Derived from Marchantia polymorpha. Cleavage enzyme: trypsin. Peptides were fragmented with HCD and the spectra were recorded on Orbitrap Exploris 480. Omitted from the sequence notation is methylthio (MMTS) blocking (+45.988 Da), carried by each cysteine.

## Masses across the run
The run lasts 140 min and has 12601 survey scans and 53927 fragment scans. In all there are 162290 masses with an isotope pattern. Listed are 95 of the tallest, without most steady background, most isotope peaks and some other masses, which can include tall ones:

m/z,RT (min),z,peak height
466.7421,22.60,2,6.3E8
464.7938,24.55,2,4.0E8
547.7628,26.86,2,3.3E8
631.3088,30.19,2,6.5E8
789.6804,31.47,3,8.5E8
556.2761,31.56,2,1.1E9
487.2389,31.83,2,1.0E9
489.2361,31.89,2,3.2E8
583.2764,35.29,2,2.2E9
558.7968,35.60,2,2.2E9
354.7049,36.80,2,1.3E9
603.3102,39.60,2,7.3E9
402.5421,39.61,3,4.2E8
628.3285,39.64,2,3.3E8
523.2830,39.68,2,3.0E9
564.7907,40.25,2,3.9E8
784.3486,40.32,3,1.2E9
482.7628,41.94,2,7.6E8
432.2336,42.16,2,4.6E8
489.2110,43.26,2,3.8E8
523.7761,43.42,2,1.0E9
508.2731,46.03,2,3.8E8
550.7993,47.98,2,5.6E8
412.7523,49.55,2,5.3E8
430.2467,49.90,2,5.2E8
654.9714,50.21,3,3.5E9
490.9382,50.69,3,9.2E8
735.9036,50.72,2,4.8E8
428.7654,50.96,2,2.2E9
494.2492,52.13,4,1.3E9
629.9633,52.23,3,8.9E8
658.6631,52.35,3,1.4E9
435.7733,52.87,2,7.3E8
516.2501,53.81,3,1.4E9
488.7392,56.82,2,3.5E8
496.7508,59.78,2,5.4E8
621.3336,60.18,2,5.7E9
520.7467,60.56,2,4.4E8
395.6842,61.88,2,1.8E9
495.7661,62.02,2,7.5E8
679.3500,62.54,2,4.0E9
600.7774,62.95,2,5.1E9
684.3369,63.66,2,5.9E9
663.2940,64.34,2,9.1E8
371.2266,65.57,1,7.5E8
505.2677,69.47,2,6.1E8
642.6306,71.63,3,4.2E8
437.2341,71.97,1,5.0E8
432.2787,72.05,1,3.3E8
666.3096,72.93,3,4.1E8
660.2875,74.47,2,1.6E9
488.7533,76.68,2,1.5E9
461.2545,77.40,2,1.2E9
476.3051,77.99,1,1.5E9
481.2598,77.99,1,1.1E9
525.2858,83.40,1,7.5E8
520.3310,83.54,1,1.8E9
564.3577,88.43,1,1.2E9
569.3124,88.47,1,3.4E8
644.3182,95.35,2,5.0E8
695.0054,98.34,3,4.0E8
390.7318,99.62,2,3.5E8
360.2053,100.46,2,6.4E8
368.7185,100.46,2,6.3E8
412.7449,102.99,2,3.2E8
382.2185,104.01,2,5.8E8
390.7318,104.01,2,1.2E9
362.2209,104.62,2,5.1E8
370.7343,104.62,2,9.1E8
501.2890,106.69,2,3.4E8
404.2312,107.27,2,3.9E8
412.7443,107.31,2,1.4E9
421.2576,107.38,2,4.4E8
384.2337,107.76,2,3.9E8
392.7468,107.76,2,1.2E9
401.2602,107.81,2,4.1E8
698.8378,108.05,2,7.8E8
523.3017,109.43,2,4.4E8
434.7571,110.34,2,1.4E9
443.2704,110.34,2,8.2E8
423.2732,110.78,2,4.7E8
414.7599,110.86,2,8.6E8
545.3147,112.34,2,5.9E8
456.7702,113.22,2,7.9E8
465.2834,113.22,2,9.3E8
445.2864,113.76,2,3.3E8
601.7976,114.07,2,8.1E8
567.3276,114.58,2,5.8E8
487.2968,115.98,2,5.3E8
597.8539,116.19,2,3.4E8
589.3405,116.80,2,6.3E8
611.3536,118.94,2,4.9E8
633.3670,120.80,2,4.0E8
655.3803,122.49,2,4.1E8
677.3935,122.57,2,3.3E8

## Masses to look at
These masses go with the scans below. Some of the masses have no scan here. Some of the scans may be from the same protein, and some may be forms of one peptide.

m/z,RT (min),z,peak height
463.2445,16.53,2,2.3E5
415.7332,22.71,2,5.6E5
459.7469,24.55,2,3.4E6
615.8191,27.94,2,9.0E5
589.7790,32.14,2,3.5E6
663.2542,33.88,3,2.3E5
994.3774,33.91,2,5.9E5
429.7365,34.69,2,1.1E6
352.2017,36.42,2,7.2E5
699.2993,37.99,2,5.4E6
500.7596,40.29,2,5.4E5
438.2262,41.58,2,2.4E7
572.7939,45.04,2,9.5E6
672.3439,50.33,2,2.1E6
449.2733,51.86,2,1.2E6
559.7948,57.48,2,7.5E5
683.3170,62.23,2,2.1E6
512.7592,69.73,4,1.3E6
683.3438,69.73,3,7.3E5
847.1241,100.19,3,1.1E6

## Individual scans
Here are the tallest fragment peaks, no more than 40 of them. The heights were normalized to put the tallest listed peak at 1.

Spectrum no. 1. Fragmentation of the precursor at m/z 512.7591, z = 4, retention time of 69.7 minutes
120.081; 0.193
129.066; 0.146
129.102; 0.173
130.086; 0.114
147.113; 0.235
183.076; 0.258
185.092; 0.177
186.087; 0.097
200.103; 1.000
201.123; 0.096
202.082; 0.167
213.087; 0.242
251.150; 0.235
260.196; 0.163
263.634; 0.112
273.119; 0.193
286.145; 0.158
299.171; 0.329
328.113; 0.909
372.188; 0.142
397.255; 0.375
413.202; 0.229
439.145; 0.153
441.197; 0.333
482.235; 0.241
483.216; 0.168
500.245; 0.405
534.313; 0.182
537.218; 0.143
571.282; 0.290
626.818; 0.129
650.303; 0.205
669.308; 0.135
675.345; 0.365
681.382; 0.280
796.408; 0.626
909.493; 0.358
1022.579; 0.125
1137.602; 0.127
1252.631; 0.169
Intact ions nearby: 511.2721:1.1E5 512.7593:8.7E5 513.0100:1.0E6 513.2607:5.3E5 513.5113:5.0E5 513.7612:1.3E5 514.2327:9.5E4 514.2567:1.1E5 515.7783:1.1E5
Interpretation: AQVSNAQPDDLIDFHHLK
Estimated confidence: 99%
Ions assigned: 200.103 b2, 328.113 PDD internal, 500.245 b5, 397.255 y3, 675.345 y11 2+, 909.493 y7, 441.197 PDDL internal, 299.171 b3, 571.282 b6, 681.382 y5, 183.076 b2-NH3, 213.087 PD internal, 482.235 b5-H2O, 251.150 HL internal, 147.113 y1, 120.081 immonium F, 273.119 SNA internal, 534.313 y4, 185.092 PD-CO internal, 129.102 y1-H2O, 483.216 b5-NH3, 202.082 SN internal, 260.196 y2, 537.218 DFHH internal, 372.188 VSNA internal, 669.308 PDDLID internal, 626.818 y10 2+, 1137.602 y9, 1022.579 y8, 130.086 y1-NH3, 186.087 NA internal

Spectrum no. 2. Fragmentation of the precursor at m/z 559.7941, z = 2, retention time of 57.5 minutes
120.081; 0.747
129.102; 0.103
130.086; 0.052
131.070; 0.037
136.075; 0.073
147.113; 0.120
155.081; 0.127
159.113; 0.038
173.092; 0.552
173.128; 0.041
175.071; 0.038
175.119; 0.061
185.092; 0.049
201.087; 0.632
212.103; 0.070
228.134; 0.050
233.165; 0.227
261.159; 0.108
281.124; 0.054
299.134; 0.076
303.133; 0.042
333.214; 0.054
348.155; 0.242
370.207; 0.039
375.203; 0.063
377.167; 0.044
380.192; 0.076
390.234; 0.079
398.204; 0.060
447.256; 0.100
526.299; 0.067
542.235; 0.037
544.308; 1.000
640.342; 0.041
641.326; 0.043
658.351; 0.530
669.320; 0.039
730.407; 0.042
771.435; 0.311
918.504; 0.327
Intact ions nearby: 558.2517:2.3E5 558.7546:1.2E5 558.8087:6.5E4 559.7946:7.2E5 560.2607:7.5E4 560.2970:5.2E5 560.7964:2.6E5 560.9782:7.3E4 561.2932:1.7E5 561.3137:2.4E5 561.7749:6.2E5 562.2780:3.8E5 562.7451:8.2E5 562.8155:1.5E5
Interpretation: AEFLNPGGSVK
Estimated confidence: 99%
Ions assigned: 544.308 y6, 120.081 immonium F, 201.087 b2, 173.092 a2, 658.351 y7, 918.504 y9, 771.435 y8, 348.155 b3, 233.165 FL-CO internal, 155.081 PG internal, 147.113 y1, 261.159 FL internal, 129.102 y1-H2O, 447.256 y5, 390.234 y4, 299.134 PGGS internal, 212.103 NP internal, 526.299 y6-H2O, 375.203 FLN internal, 398.204 PGGSV internal, 333.214 y3, 130.086 y1-NH3, 228.134 LN internal, 641.326 y7-NH3, 640.342 y7-H2O

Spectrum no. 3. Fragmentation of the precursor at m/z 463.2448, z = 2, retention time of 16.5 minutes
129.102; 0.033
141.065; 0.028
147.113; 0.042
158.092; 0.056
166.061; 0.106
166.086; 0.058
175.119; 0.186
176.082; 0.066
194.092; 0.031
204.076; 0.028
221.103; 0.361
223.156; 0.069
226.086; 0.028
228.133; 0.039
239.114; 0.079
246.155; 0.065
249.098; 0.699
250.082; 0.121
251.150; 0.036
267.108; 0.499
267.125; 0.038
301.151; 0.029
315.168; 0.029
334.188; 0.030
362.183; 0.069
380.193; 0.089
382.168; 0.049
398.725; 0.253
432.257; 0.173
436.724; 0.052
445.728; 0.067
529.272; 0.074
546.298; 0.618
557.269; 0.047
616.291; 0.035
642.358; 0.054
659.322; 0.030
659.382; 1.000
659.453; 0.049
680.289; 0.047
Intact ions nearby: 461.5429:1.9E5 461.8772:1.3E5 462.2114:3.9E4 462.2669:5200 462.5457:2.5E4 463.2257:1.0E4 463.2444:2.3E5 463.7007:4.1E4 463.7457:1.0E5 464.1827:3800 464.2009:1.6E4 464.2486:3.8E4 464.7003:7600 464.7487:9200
Interpretation: EHLNSVAR
Estimated confidence: 99%
Ions assigned: 659.382 y6, 249.098 b2-H2O, 546.298 y5, 267.108 b2, 398.725 y7 2+, 175.119 y1, 432.257 y4, 380.193 b3, 239.114 a2, 529.272 y5-NH3, 362.183 b3-H2O, 223.156 HL-CO internal, 246.155 y2, 158.092 y1-NH3, 642.358 y6-NH3, 228.133 LN internal, 251.150 HL internal, 301.151 NSV internal, 315.168 LNS internal

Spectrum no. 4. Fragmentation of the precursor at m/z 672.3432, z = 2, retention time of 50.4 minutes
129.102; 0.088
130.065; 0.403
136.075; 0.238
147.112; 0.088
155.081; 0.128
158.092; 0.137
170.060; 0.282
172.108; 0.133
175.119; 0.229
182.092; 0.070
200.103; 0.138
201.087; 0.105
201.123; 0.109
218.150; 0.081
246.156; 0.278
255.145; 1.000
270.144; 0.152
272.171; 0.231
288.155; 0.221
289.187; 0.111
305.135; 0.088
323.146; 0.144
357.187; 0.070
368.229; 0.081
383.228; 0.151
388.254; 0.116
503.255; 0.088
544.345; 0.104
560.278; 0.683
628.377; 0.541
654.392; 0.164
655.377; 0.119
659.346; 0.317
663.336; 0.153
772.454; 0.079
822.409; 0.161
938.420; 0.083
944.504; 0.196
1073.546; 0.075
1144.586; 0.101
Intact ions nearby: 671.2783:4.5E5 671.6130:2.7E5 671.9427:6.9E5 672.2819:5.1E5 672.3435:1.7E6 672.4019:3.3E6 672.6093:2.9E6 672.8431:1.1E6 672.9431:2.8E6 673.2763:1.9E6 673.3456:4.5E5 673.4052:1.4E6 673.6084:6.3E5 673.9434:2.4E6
Interpretation: QAAEGDVEGVVAAK
Estimated confidence: 99%
Ions assigned: 944.504 y10, 663.336 parent-H2O 2+, 200.103 b2, 172.108 a2, 655.377 y7-H2O, 388.254 y4, 289.187 y3, 201.123 y2-NH3, 544.345 y6, 1144.586 y12, 129.102 y1-H2O, 147.112 y1, 938.420 b10-H2O, 218.150 y2, 772.454 y8, 1073.546 y11, 182.092 b2-H2O

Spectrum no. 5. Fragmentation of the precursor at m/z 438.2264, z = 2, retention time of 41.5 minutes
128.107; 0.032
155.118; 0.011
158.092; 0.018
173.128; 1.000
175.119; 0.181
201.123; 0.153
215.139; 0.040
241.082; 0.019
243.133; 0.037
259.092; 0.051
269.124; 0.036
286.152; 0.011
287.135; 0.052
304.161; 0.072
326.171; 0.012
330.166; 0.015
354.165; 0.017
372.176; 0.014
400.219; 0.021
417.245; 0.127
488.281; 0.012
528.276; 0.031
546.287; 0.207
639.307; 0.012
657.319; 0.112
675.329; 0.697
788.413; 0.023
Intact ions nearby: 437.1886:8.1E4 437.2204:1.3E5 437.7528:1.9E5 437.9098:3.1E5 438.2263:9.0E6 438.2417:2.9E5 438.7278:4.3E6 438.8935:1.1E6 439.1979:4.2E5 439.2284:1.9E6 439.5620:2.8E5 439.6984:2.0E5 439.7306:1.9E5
Interpretation: SLEEIER
Estimated confidence: 90%
Not ruled out: SLEELER [10%]
The I/L forms fit the peaks equally well.
Ions assigned (first sequence): 173.128 a2, 675.329 y5, 546.287 y4, 175.119 y1, 201.123 b2, 417.245 y3, 657.319 y5-H2O, 304.161 y2, 287.135 y2-NH3, 259.092 EE internal, 215.139 LE-CO internal, 243.133 LE internal, 528.276 y4-H2O, 788.413 y6, 400.219 y3-NH3, 241.082 EE-H2O internal, 158.092 y1-NH3, 354.165 LEE-H2O internal, 330.166 b3, 372.176 LEE internal, 286.152 y2-H2O

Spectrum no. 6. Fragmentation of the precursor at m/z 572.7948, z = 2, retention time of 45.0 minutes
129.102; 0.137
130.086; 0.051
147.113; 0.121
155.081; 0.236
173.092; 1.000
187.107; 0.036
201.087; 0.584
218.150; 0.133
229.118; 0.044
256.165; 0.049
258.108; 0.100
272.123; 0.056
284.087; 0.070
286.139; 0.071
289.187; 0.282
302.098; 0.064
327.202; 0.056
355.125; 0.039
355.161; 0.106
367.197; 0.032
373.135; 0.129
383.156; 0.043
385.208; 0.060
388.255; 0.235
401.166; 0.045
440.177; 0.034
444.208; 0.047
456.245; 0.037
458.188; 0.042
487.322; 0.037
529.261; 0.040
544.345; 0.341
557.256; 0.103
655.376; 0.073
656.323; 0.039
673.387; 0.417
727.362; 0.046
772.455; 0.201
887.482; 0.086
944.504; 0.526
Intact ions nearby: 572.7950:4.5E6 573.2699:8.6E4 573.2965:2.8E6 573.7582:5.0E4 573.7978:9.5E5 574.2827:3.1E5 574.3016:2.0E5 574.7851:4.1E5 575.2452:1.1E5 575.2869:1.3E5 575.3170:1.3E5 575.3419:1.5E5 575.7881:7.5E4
Compared with scan 4, this peptide measures about 199.10 Da lighter. The peaks in common include that scan's y1, y2, y3, y4, y6, y8 and y10.
Interpretation: AEGDVEGVVAAK
Estimated confidence: 99%
Ions assigned: 173.092 a2, 201.087 b2, 944.504 y10, 673.387 y7, 544.345 y6, 289.187 y3, 388.255 y4, 772.455 y8, 129.102 y1-H2O, 218.150 y2, 373.135 b4, 147.113 y1, 258.108 b3, 887.482 y9, 655.376 y7-H2O, 286.139 VEG internal, 284.087 EGD-H2O internal, 302.098 EGD internal, 385.208 VEGV internal, 272.123 GDV internal, 327.202 GVVA internal, 130.086 y1-NH3, 256.165 GVV internal, 401.166 EGDV internal, 229.118 VE internal, 355.125 b4-H2O, 487.322 y5

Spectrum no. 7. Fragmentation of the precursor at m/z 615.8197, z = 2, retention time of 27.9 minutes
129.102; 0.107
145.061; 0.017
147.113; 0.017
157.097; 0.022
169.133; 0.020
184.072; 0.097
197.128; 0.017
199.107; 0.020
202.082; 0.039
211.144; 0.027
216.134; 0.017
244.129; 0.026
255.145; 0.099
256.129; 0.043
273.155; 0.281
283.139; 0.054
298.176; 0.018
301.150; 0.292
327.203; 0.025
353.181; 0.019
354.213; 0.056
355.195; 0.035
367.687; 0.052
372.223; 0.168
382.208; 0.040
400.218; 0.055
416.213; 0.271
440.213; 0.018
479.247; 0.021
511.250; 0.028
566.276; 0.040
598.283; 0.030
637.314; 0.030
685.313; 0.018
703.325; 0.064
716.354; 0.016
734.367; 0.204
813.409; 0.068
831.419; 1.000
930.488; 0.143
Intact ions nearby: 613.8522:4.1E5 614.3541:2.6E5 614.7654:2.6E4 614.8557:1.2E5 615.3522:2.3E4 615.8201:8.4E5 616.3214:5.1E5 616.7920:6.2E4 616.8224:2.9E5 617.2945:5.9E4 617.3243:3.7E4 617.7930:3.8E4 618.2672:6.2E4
Interpretation: GSGVVPPASSASSK
Estimated confidence: 99%
Ions assigned: 831.419 y9, 301.150 b4, 273.155 a4, 416.213 y9 2+, 734.367 y8, 372.223 a5, 930.488 y10, 129.102 y1-H2O, 184.072 b3-H2O, 813.409 y9-H2O, 400.218 b5, 283.139 b4-H2O, 367.687 y8 2+, 256.129 PAS internal, 566.276 y6, 382.208 b5-H2O, 202.082 b3, 637.314 y7, 511.250 PPASSA internal, 244.129 SGV internal, 157.097 GV internal, 479.247 y5, 169.133 VP-CO internal, 353.181 PPAS internal, 440.213 PPASS internal, 147.113 y1, 145.061 b2, 197.128 VP internal, 216.134 y2-H2O, 716.354 y8-H2O

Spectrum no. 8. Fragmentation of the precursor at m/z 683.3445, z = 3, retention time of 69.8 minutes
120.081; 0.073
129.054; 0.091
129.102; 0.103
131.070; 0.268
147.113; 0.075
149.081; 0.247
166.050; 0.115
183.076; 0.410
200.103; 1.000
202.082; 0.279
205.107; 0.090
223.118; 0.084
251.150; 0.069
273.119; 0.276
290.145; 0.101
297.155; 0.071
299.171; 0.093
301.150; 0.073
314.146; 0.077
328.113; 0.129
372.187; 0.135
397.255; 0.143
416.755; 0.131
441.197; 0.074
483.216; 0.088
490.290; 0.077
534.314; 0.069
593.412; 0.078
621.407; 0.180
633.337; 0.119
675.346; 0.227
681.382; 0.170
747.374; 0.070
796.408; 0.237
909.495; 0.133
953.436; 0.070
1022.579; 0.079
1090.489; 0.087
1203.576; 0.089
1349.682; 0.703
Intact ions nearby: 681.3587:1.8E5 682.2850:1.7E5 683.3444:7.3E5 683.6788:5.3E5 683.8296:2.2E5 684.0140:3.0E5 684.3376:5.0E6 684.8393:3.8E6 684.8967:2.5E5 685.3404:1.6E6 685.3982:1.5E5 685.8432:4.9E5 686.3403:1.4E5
The same neutral mass as scan 1, at another charge and at about the same time. The peaks in common include that scan's b3, y1, y3, y4, y5, y7, y8 and y11 2+.
Interpretation: AQVSNAQPDDLIDFHHLK
Estimated confidence: 99%
Ions assigned: 200.103 b2, 1349.682 y11, 183.076 b2-NH3, 202.082 SN internal, 273.119 SNA internal, 675.346 y11 2+, 681.382 y5, 397.255 y3, 372.187 VSNA internal, 909.495 y7, 328.113 PDD internal, 129.102 y1-H2O, 299.171 b3, 483.216 b5-NH3, 1022.579 y8, 314.146 NAQ internal, 147.113 y1, 441.197 PDDL internal, 301.150 VSN internal, 120.081 immonium F, 297.155 AQP internal, 251.150 HL internal, 534.314 y4

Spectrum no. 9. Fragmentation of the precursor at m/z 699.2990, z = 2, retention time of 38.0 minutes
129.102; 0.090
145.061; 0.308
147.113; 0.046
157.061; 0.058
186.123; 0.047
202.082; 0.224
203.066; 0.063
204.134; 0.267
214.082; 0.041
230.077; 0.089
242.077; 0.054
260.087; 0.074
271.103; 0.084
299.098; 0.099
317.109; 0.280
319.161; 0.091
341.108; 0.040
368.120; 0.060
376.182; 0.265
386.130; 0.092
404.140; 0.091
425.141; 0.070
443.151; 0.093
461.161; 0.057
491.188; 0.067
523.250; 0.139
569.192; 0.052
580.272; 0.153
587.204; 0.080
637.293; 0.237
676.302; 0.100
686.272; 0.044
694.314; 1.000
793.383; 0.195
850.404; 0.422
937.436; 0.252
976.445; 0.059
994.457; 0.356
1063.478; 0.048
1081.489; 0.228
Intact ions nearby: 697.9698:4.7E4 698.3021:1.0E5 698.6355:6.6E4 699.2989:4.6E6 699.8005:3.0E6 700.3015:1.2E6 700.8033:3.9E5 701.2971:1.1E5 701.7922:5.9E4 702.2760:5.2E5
Interpretation: SGGDSGSGVGGGFGDGK
Estimated confidence: 99%
Ions assigned: 694.314 y8, 850.404 y10, 994.457 y12, 145.061 b2, 317.109 b4, 204.134 y2, 376.182 y4, 937.436 y11, 637.293 y7, 1081.489 y13, 202.082 b3, 793.383 y9, 580.272 y6, 523.250 y5, 676.302 y8-H2O, 299.098 b4-H2O, 443.151 b6-H2O, 386.130 b5-H2O, 319.161 y3, 404.140 b5, 129.102 y1-H2O, 230.077 GGD internal, 587.204 b8-H2O, 260.087 GDS internal, 203.066 DS internal, 976.445 y12-H2O, 461.161 b6, 242.077 GDS-H2O internal, 1063.478 y13-H2O, 186.123 y2-H2O, 147.113 y1, 686.272 b9-H2O

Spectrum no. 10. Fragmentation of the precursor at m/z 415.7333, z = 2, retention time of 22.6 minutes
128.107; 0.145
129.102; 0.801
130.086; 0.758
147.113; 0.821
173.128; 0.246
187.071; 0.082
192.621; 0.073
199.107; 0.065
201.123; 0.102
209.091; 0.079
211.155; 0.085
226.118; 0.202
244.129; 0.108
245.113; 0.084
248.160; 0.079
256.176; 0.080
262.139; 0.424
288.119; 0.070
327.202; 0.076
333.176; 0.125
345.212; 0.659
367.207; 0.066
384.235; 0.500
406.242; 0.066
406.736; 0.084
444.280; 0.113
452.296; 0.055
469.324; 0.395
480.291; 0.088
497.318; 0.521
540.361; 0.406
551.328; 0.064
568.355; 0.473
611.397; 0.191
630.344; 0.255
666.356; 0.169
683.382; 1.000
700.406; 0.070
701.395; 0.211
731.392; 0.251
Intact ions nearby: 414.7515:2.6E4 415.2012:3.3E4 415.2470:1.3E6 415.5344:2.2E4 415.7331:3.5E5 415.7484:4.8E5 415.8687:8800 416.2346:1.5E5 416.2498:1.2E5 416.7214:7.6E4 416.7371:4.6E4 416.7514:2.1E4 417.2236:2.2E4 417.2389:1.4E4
Interpretation: VTGEVPTK
Estimated confidence: 99%
Ions assigned: 147.113 y1, 129.102 y1-H2O, 130.086 y1-NH3, 345.212 y3, 630.344 y6, 731.392 y7, 173.128 a2, 444.280 y4, 201.123 b2, 248.160 y2, 327.202 y3-H2O, 288.119 TGE internal

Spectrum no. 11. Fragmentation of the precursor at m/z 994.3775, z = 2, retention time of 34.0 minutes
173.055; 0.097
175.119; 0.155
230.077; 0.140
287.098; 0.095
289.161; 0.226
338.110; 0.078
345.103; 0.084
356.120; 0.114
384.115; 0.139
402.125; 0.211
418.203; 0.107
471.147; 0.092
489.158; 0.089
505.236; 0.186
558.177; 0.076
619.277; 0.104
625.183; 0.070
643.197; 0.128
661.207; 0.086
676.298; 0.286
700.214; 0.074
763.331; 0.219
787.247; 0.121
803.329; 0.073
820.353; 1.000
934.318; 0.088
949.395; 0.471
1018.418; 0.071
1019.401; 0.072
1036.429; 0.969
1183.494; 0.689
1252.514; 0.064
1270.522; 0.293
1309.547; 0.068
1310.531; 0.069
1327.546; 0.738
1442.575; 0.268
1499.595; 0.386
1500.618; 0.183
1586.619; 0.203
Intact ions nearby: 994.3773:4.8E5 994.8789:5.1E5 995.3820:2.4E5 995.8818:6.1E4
Interpretation: GGDGDSGDGSFSEGSGNSENR
Estimated confidence: 99%
Ions assigned: 820.353 y8, 1036.429 y10, 1327.546 y13, 1183.494 y11, 949.395 y9, 1499.595 y15, 1270.522 y12, 676.298 y6, 1442.575 y14, 289.161 y2, 763.331 y7, 402.125 b5, 1586.619 y16, 505.236 y4, 175.119 y1, 230.077 b3, 384.115 b5-H2O, 643.197 b8-H2O, 787.247 b10-H2O, 418.203 y3, 619.277 y5, 173.055 GD internal, 287.098 b4, 471.147 b6-H2O, 489.158 b6, 934.318 b11-H2O, 661.207 b8, 345.103 GDGD internal, 700.214 b9-H2O, 803.329 y8-NH3, 1019.401 y10-NH3, 1018.418 y10-H2O, 1310.531 y13-NH3, 1309.547 y13-H2O, 1252.514 y12-H2O

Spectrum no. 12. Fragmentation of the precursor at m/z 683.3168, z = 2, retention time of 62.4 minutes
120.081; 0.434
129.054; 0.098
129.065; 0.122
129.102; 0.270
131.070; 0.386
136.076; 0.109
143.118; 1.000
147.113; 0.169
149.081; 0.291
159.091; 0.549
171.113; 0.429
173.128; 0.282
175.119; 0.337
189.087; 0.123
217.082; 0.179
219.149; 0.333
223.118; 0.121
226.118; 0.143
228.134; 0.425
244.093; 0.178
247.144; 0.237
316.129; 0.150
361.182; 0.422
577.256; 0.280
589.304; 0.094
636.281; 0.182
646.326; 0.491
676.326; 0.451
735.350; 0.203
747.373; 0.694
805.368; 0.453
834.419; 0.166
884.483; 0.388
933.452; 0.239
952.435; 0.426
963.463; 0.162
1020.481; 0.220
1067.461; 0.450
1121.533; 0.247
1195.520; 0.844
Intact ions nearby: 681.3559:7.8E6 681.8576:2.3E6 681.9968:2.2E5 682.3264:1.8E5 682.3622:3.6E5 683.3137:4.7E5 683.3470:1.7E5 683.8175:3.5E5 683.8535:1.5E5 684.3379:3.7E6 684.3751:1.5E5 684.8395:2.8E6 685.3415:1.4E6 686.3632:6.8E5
Interpretation: AVGADFEVTDGER
Estimated confidence: 99%
Ions assigned: 143.118 a2, 1195.520 y11, 805.368 y7, 676.326 y6, 1067.461 y9, 120.081 immonium F, 171.113 b2, 952.435 y8, 228.134 b3, 361.182 y3, 175.119 y1, 577.256 y5, 217.082 TD internal, 244.093 GAD internal, 189.087 TD-CO internal, 129.065 GA internal

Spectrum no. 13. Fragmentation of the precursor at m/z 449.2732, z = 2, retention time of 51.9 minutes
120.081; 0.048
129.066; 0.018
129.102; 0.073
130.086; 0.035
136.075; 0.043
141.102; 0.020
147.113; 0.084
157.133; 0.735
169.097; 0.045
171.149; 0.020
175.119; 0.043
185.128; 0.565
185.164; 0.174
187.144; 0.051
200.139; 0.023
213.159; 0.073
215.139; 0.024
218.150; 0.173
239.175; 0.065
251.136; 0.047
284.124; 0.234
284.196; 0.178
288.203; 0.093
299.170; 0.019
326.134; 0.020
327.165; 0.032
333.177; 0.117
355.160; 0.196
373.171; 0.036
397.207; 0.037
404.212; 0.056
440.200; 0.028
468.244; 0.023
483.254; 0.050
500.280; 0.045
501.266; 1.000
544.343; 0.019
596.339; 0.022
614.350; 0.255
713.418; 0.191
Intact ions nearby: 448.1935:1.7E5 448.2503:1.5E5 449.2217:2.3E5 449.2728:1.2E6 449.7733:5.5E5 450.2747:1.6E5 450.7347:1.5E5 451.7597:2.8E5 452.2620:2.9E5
Interpretation: ALVIPADAK
Estimated confidence: 99%
Ions assigned: 501.266 y5, 157.133 a2, 185.128 b2, 614.350 y6, 284.124 PAD internal, 355.160 PADA internal, 713.418 y7, 284.196 b3, 185.164 LV-CO internal, 218.150 y2, 333.177 y3, 147.113 y1, 129.102 y1-H2O, 213.159 LV internal, 404.212 y4, 483.254 y5-H2O, 251.136 y5 2+, 169.097 PA internal, 397.207 IPAD internal, 130.086 y1-NH3, 200.139 y2-H2O, 596.339 y6-H2O, 141.102 PA-CO internal

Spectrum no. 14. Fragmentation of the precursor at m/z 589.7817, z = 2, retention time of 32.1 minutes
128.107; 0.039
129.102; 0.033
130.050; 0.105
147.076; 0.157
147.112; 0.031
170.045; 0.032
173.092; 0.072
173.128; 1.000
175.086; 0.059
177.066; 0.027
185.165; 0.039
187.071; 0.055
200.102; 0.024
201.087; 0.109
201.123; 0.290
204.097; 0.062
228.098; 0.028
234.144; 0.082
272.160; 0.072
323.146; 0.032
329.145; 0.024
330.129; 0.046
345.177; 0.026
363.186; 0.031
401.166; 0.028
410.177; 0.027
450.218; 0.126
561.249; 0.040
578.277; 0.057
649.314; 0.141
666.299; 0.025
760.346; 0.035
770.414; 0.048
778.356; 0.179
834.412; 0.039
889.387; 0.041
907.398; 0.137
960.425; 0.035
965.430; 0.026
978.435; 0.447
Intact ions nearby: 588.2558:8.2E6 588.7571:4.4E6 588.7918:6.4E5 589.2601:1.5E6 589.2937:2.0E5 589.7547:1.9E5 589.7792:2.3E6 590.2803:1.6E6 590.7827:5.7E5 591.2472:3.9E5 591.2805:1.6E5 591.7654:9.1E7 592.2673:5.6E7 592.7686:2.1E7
Interpretation: SIAEEAQSESK
Estimated confidence: 99%
Ions assigned: 173.128 a2, 978.435 y9, 201.123 b2, 778.356 y7, 649.314 y6, 907.398 y8, 450.218 y4, 201.087 AE internal, 234.144 y2, 272.160 b3, 173.092 AE-CO internal, 578.277 y5, 330.129 AEE internal, 889.387 y8-H2O, 561.249 y5-NH3, 960.425 y9-H2O, 760.346 y7-H2O, 129.102 y1-H2O, 363.186 y3, 147.112 y1, 401.166 AEEA internal, 345.177 y3-H2O, 200.102 AQ internal, 329.145 EAQ internal

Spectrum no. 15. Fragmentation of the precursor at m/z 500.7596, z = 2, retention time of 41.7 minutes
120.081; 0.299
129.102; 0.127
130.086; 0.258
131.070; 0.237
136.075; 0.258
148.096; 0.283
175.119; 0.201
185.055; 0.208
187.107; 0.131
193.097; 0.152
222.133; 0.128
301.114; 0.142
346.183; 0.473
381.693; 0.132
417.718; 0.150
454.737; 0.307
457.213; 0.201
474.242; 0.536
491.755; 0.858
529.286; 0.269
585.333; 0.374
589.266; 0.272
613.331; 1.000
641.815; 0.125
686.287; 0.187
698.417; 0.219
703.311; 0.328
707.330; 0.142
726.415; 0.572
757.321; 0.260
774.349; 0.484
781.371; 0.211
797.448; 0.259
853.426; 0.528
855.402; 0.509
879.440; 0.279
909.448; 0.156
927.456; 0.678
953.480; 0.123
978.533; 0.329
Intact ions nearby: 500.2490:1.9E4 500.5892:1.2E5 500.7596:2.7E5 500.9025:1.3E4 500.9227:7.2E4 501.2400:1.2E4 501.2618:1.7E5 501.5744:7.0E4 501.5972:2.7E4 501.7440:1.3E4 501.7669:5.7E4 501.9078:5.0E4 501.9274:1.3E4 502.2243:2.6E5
Interpretation: unidentified

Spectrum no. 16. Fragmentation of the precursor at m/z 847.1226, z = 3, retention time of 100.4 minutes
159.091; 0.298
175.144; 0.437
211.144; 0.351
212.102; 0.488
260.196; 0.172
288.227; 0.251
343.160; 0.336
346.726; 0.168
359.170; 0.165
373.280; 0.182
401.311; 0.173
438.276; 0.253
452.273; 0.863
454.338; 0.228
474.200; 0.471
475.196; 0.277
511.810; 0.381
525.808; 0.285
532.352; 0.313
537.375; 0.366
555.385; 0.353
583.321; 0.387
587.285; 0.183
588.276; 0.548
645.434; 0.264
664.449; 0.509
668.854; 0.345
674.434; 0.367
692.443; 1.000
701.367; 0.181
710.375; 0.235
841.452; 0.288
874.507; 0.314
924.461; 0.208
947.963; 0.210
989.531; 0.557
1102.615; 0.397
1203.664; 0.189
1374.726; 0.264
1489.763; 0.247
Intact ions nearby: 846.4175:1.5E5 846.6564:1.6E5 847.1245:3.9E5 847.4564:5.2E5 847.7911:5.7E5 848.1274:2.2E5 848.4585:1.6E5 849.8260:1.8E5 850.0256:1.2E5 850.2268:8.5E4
Interpretation: not identified

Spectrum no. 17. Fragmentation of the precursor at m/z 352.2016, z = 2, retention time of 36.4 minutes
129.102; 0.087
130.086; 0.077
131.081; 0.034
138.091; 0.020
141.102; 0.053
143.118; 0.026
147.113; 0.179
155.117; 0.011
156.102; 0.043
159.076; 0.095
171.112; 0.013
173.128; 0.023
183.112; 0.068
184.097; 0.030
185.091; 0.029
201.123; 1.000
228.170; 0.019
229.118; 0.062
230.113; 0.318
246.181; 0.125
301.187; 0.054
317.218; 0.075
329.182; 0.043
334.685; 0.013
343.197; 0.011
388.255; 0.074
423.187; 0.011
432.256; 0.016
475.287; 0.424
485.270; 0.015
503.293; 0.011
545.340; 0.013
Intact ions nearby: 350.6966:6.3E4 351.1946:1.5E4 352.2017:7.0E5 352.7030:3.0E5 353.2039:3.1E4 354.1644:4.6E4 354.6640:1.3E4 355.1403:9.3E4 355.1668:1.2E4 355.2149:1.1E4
Interpretation: DLSAAVK
Estimated confidence: 99%
Ions assigned: 201.123 a2, 475.287 y5, 230.113 SAA internal, 147.113 y1, 246.181 y2, 159.076 SA internal, 129.102 y1-H2O, 130.086 y1-NH3, 317.218 y3, 388.255 y4, 229.118 b2, 329.182 SAAV internal, 131.081 SA-CO internal, 143.118 AV-CO internal, 228.170 y2-H2O, 171.112 AV internal, 343.197 parent-H2O 2+

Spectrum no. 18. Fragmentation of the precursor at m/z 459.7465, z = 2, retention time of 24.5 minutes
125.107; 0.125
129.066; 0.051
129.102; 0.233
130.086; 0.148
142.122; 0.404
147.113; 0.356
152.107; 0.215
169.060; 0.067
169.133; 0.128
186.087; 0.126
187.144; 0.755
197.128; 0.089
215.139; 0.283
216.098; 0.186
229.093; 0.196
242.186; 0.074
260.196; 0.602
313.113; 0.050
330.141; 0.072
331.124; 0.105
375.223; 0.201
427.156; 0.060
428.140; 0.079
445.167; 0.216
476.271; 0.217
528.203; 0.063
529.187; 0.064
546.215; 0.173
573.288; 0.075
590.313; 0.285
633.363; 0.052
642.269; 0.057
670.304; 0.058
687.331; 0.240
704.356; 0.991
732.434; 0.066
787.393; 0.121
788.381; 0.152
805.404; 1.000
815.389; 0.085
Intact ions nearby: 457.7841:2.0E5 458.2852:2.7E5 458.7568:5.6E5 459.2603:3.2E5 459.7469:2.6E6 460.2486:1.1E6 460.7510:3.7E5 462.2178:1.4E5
Interpretation: LTNNTDLK
Estimated confidence: 99%
Ions assigned: 805.404 y7, 704.356 y6, 187.144 a2, 260.196 y2, 147.113 y1, 590.313 y5, 215.139 b2, 687.331 y6-NH3, 129.102 y1-H2O, 476.271 y4, 445.167 NNTD internal, 375.223 y3, 229.093 NN internal, 216.098 TN internal, 788.381 y7-NH3, 130.086 y1-NH3, 787.393 y7-H2O, 331.124 NTD internal, 197.128 b2-H2O, 573.288 y5-NH3, 242.186 y2-H2O, 330.141 TNN internal, 642.269 b6-NH3, 313.113 NTD-H2O internal

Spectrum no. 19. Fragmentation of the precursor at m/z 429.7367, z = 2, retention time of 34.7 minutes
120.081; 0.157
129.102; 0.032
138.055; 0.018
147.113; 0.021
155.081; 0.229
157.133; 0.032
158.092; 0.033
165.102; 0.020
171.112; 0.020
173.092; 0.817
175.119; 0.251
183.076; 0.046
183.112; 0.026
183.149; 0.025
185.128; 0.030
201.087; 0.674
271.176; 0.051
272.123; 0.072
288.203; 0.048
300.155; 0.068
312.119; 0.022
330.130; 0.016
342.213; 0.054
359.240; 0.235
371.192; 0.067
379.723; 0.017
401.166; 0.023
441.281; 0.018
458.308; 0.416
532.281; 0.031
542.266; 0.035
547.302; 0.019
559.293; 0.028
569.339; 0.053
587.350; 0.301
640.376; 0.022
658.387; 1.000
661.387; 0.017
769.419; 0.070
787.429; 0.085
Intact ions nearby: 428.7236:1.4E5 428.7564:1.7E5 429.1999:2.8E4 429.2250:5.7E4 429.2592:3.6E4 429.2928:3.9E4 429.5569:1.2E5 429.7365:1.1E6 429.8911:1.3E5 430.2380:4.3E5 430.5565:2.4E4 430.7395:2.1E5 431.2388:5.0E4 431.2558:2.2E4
Interpretation: AEAEVAIR
Estimated confidence: 99%
Ions assigned: 658.387 y6, 173.092 a2, 201.087 b2, 458.308 y4, 587.350 y5, 175.119 y1, 359.240 y3, 787.429 y7, 272.123 b3, 769.419 y7-H2O, 300.155 AEV internal, 371.192 AEVA internal, 342.213 y3-NH3, 569.339 y5-H2O, 271.176 y2-NH3, 288.203 y2, 183.076 b2-H2O, 158.092 y1-NH3, 157.133 AI-CO internal, 185.128 AI internal, 401.166 b4, 640.376 y6-H2O, 312.119 EAE-H2O internal, 171.112 VA internal, 441.281 y4-NH3, 330.130 EAE internal

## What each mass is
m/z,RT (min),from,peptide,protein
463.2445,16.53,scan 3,EHLNSVAR,Coatomer subunit beta' (A0AAF6AX93)
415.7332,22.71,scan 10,VTGEVPTK,Citrate synthase (A0A176WB53)
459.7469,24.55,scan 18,LTNNTDLK,Citrate synthase (A0A176WB53)
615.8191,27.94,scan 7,GSGVVPPASSASSK,Coatomer subunit beta (A0A176VSJ2)
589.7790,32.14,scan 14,SIAEEAQSESK,Coatomer subunit beta' (A0AAF6AX93)
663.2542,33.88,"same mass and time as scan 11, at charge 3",GGDGDSGDGSFSEGSGNSENR,Uncharacterized protein (A0A176WHL7)
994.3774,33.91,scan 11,GGDGDSGDGSFSEGSGNSENR,Uncharacterized protein (A0A176WHL7)
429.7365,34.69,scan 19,AEAEVAIR,Major facilitator superfamily (MFS) profile domain-containing protein (A0A176W2M8)
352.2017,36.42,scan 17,DLSAAVK,Uncharacterized protein (A0A176WHL7)
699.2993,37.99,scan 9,SGGDSGSGVGGGFGDGK,Uncharacterized protein (A0A176WHL7)
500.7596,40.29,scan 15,not assigned,-
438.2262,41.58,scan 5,SLEEIER,Major facilitator superfamily (MFS) profile domain-containing protein (A0A176W2M8)
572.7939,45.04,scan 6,AEGDVEGVVAAK,Major facilitator superfamily (MFS) profile domain-containing protein (A0A176W2M8)
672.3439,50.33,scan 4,QAAEGDVEGVVAAK,Major facilitator superfamily (MFS) profile domain-containing protein (A0A176W2M8)
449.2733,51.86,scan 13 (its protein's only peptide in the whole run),ALVIPADAK,AMP-dependent synthetase/ligase domain-containing protein (A0A176VUG2) (rests on one peptide)
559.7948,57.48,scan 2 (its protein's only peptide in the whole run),AEFLNPGGSVK,Cysteine synthase 1 (A0A176VQG0) (rests on one peptide)
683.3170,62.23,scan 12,AVGADFEVTDGER,Coatomer subunit beta' (A0AAF6AX93)
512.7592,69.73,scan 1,AQVSNAQPDDLIDFHHLK,Coatomer subunit beta (A0A176VSJ2)
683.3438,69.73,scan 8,AQVSNAQPDDLIDFHHLK,Coatomer subunit beta (A0A176VSJ2)
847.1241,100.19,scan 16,not assigned,-

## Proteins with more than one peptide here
- Scans 1, 7 and 8: 2 peptides of Coatomer subunit beta (AXG93_369s1130, A0A176VSJ2). These scans cover residues 505-518 and 669-686 of its 953 residues.
- Scans 3, 12 and 14: 3 peptides of Coatomer subunit beta' (Mp_3g04060, A0AAF6AX93). These scans cover residues 329-341, 617-624 and 660-670 of its 916 residues.
- Scans 4, 5, 6 and 19: 4 peptides of Major facilitator superfamily (MFS) profile domain-containing protein (AXG93_215s1190, A0A176W2M8). These scans cover residues 84-97, 300-307 and 536-542 of its 548 residues.
- Scans 9, 11 and 17: 3 peptides of Uncharacterized protein (AXG93_3384s1200, A0A176WHL7). These scans cover residues 97-134 and 154-160 of its 489 residues.
- Scans 10 and 18: 2 peptides of Citrate synthase (AXG93_1459s1010, A0A176WB53). These scans cover residues 25-32 and 122-129 of its 548 residues.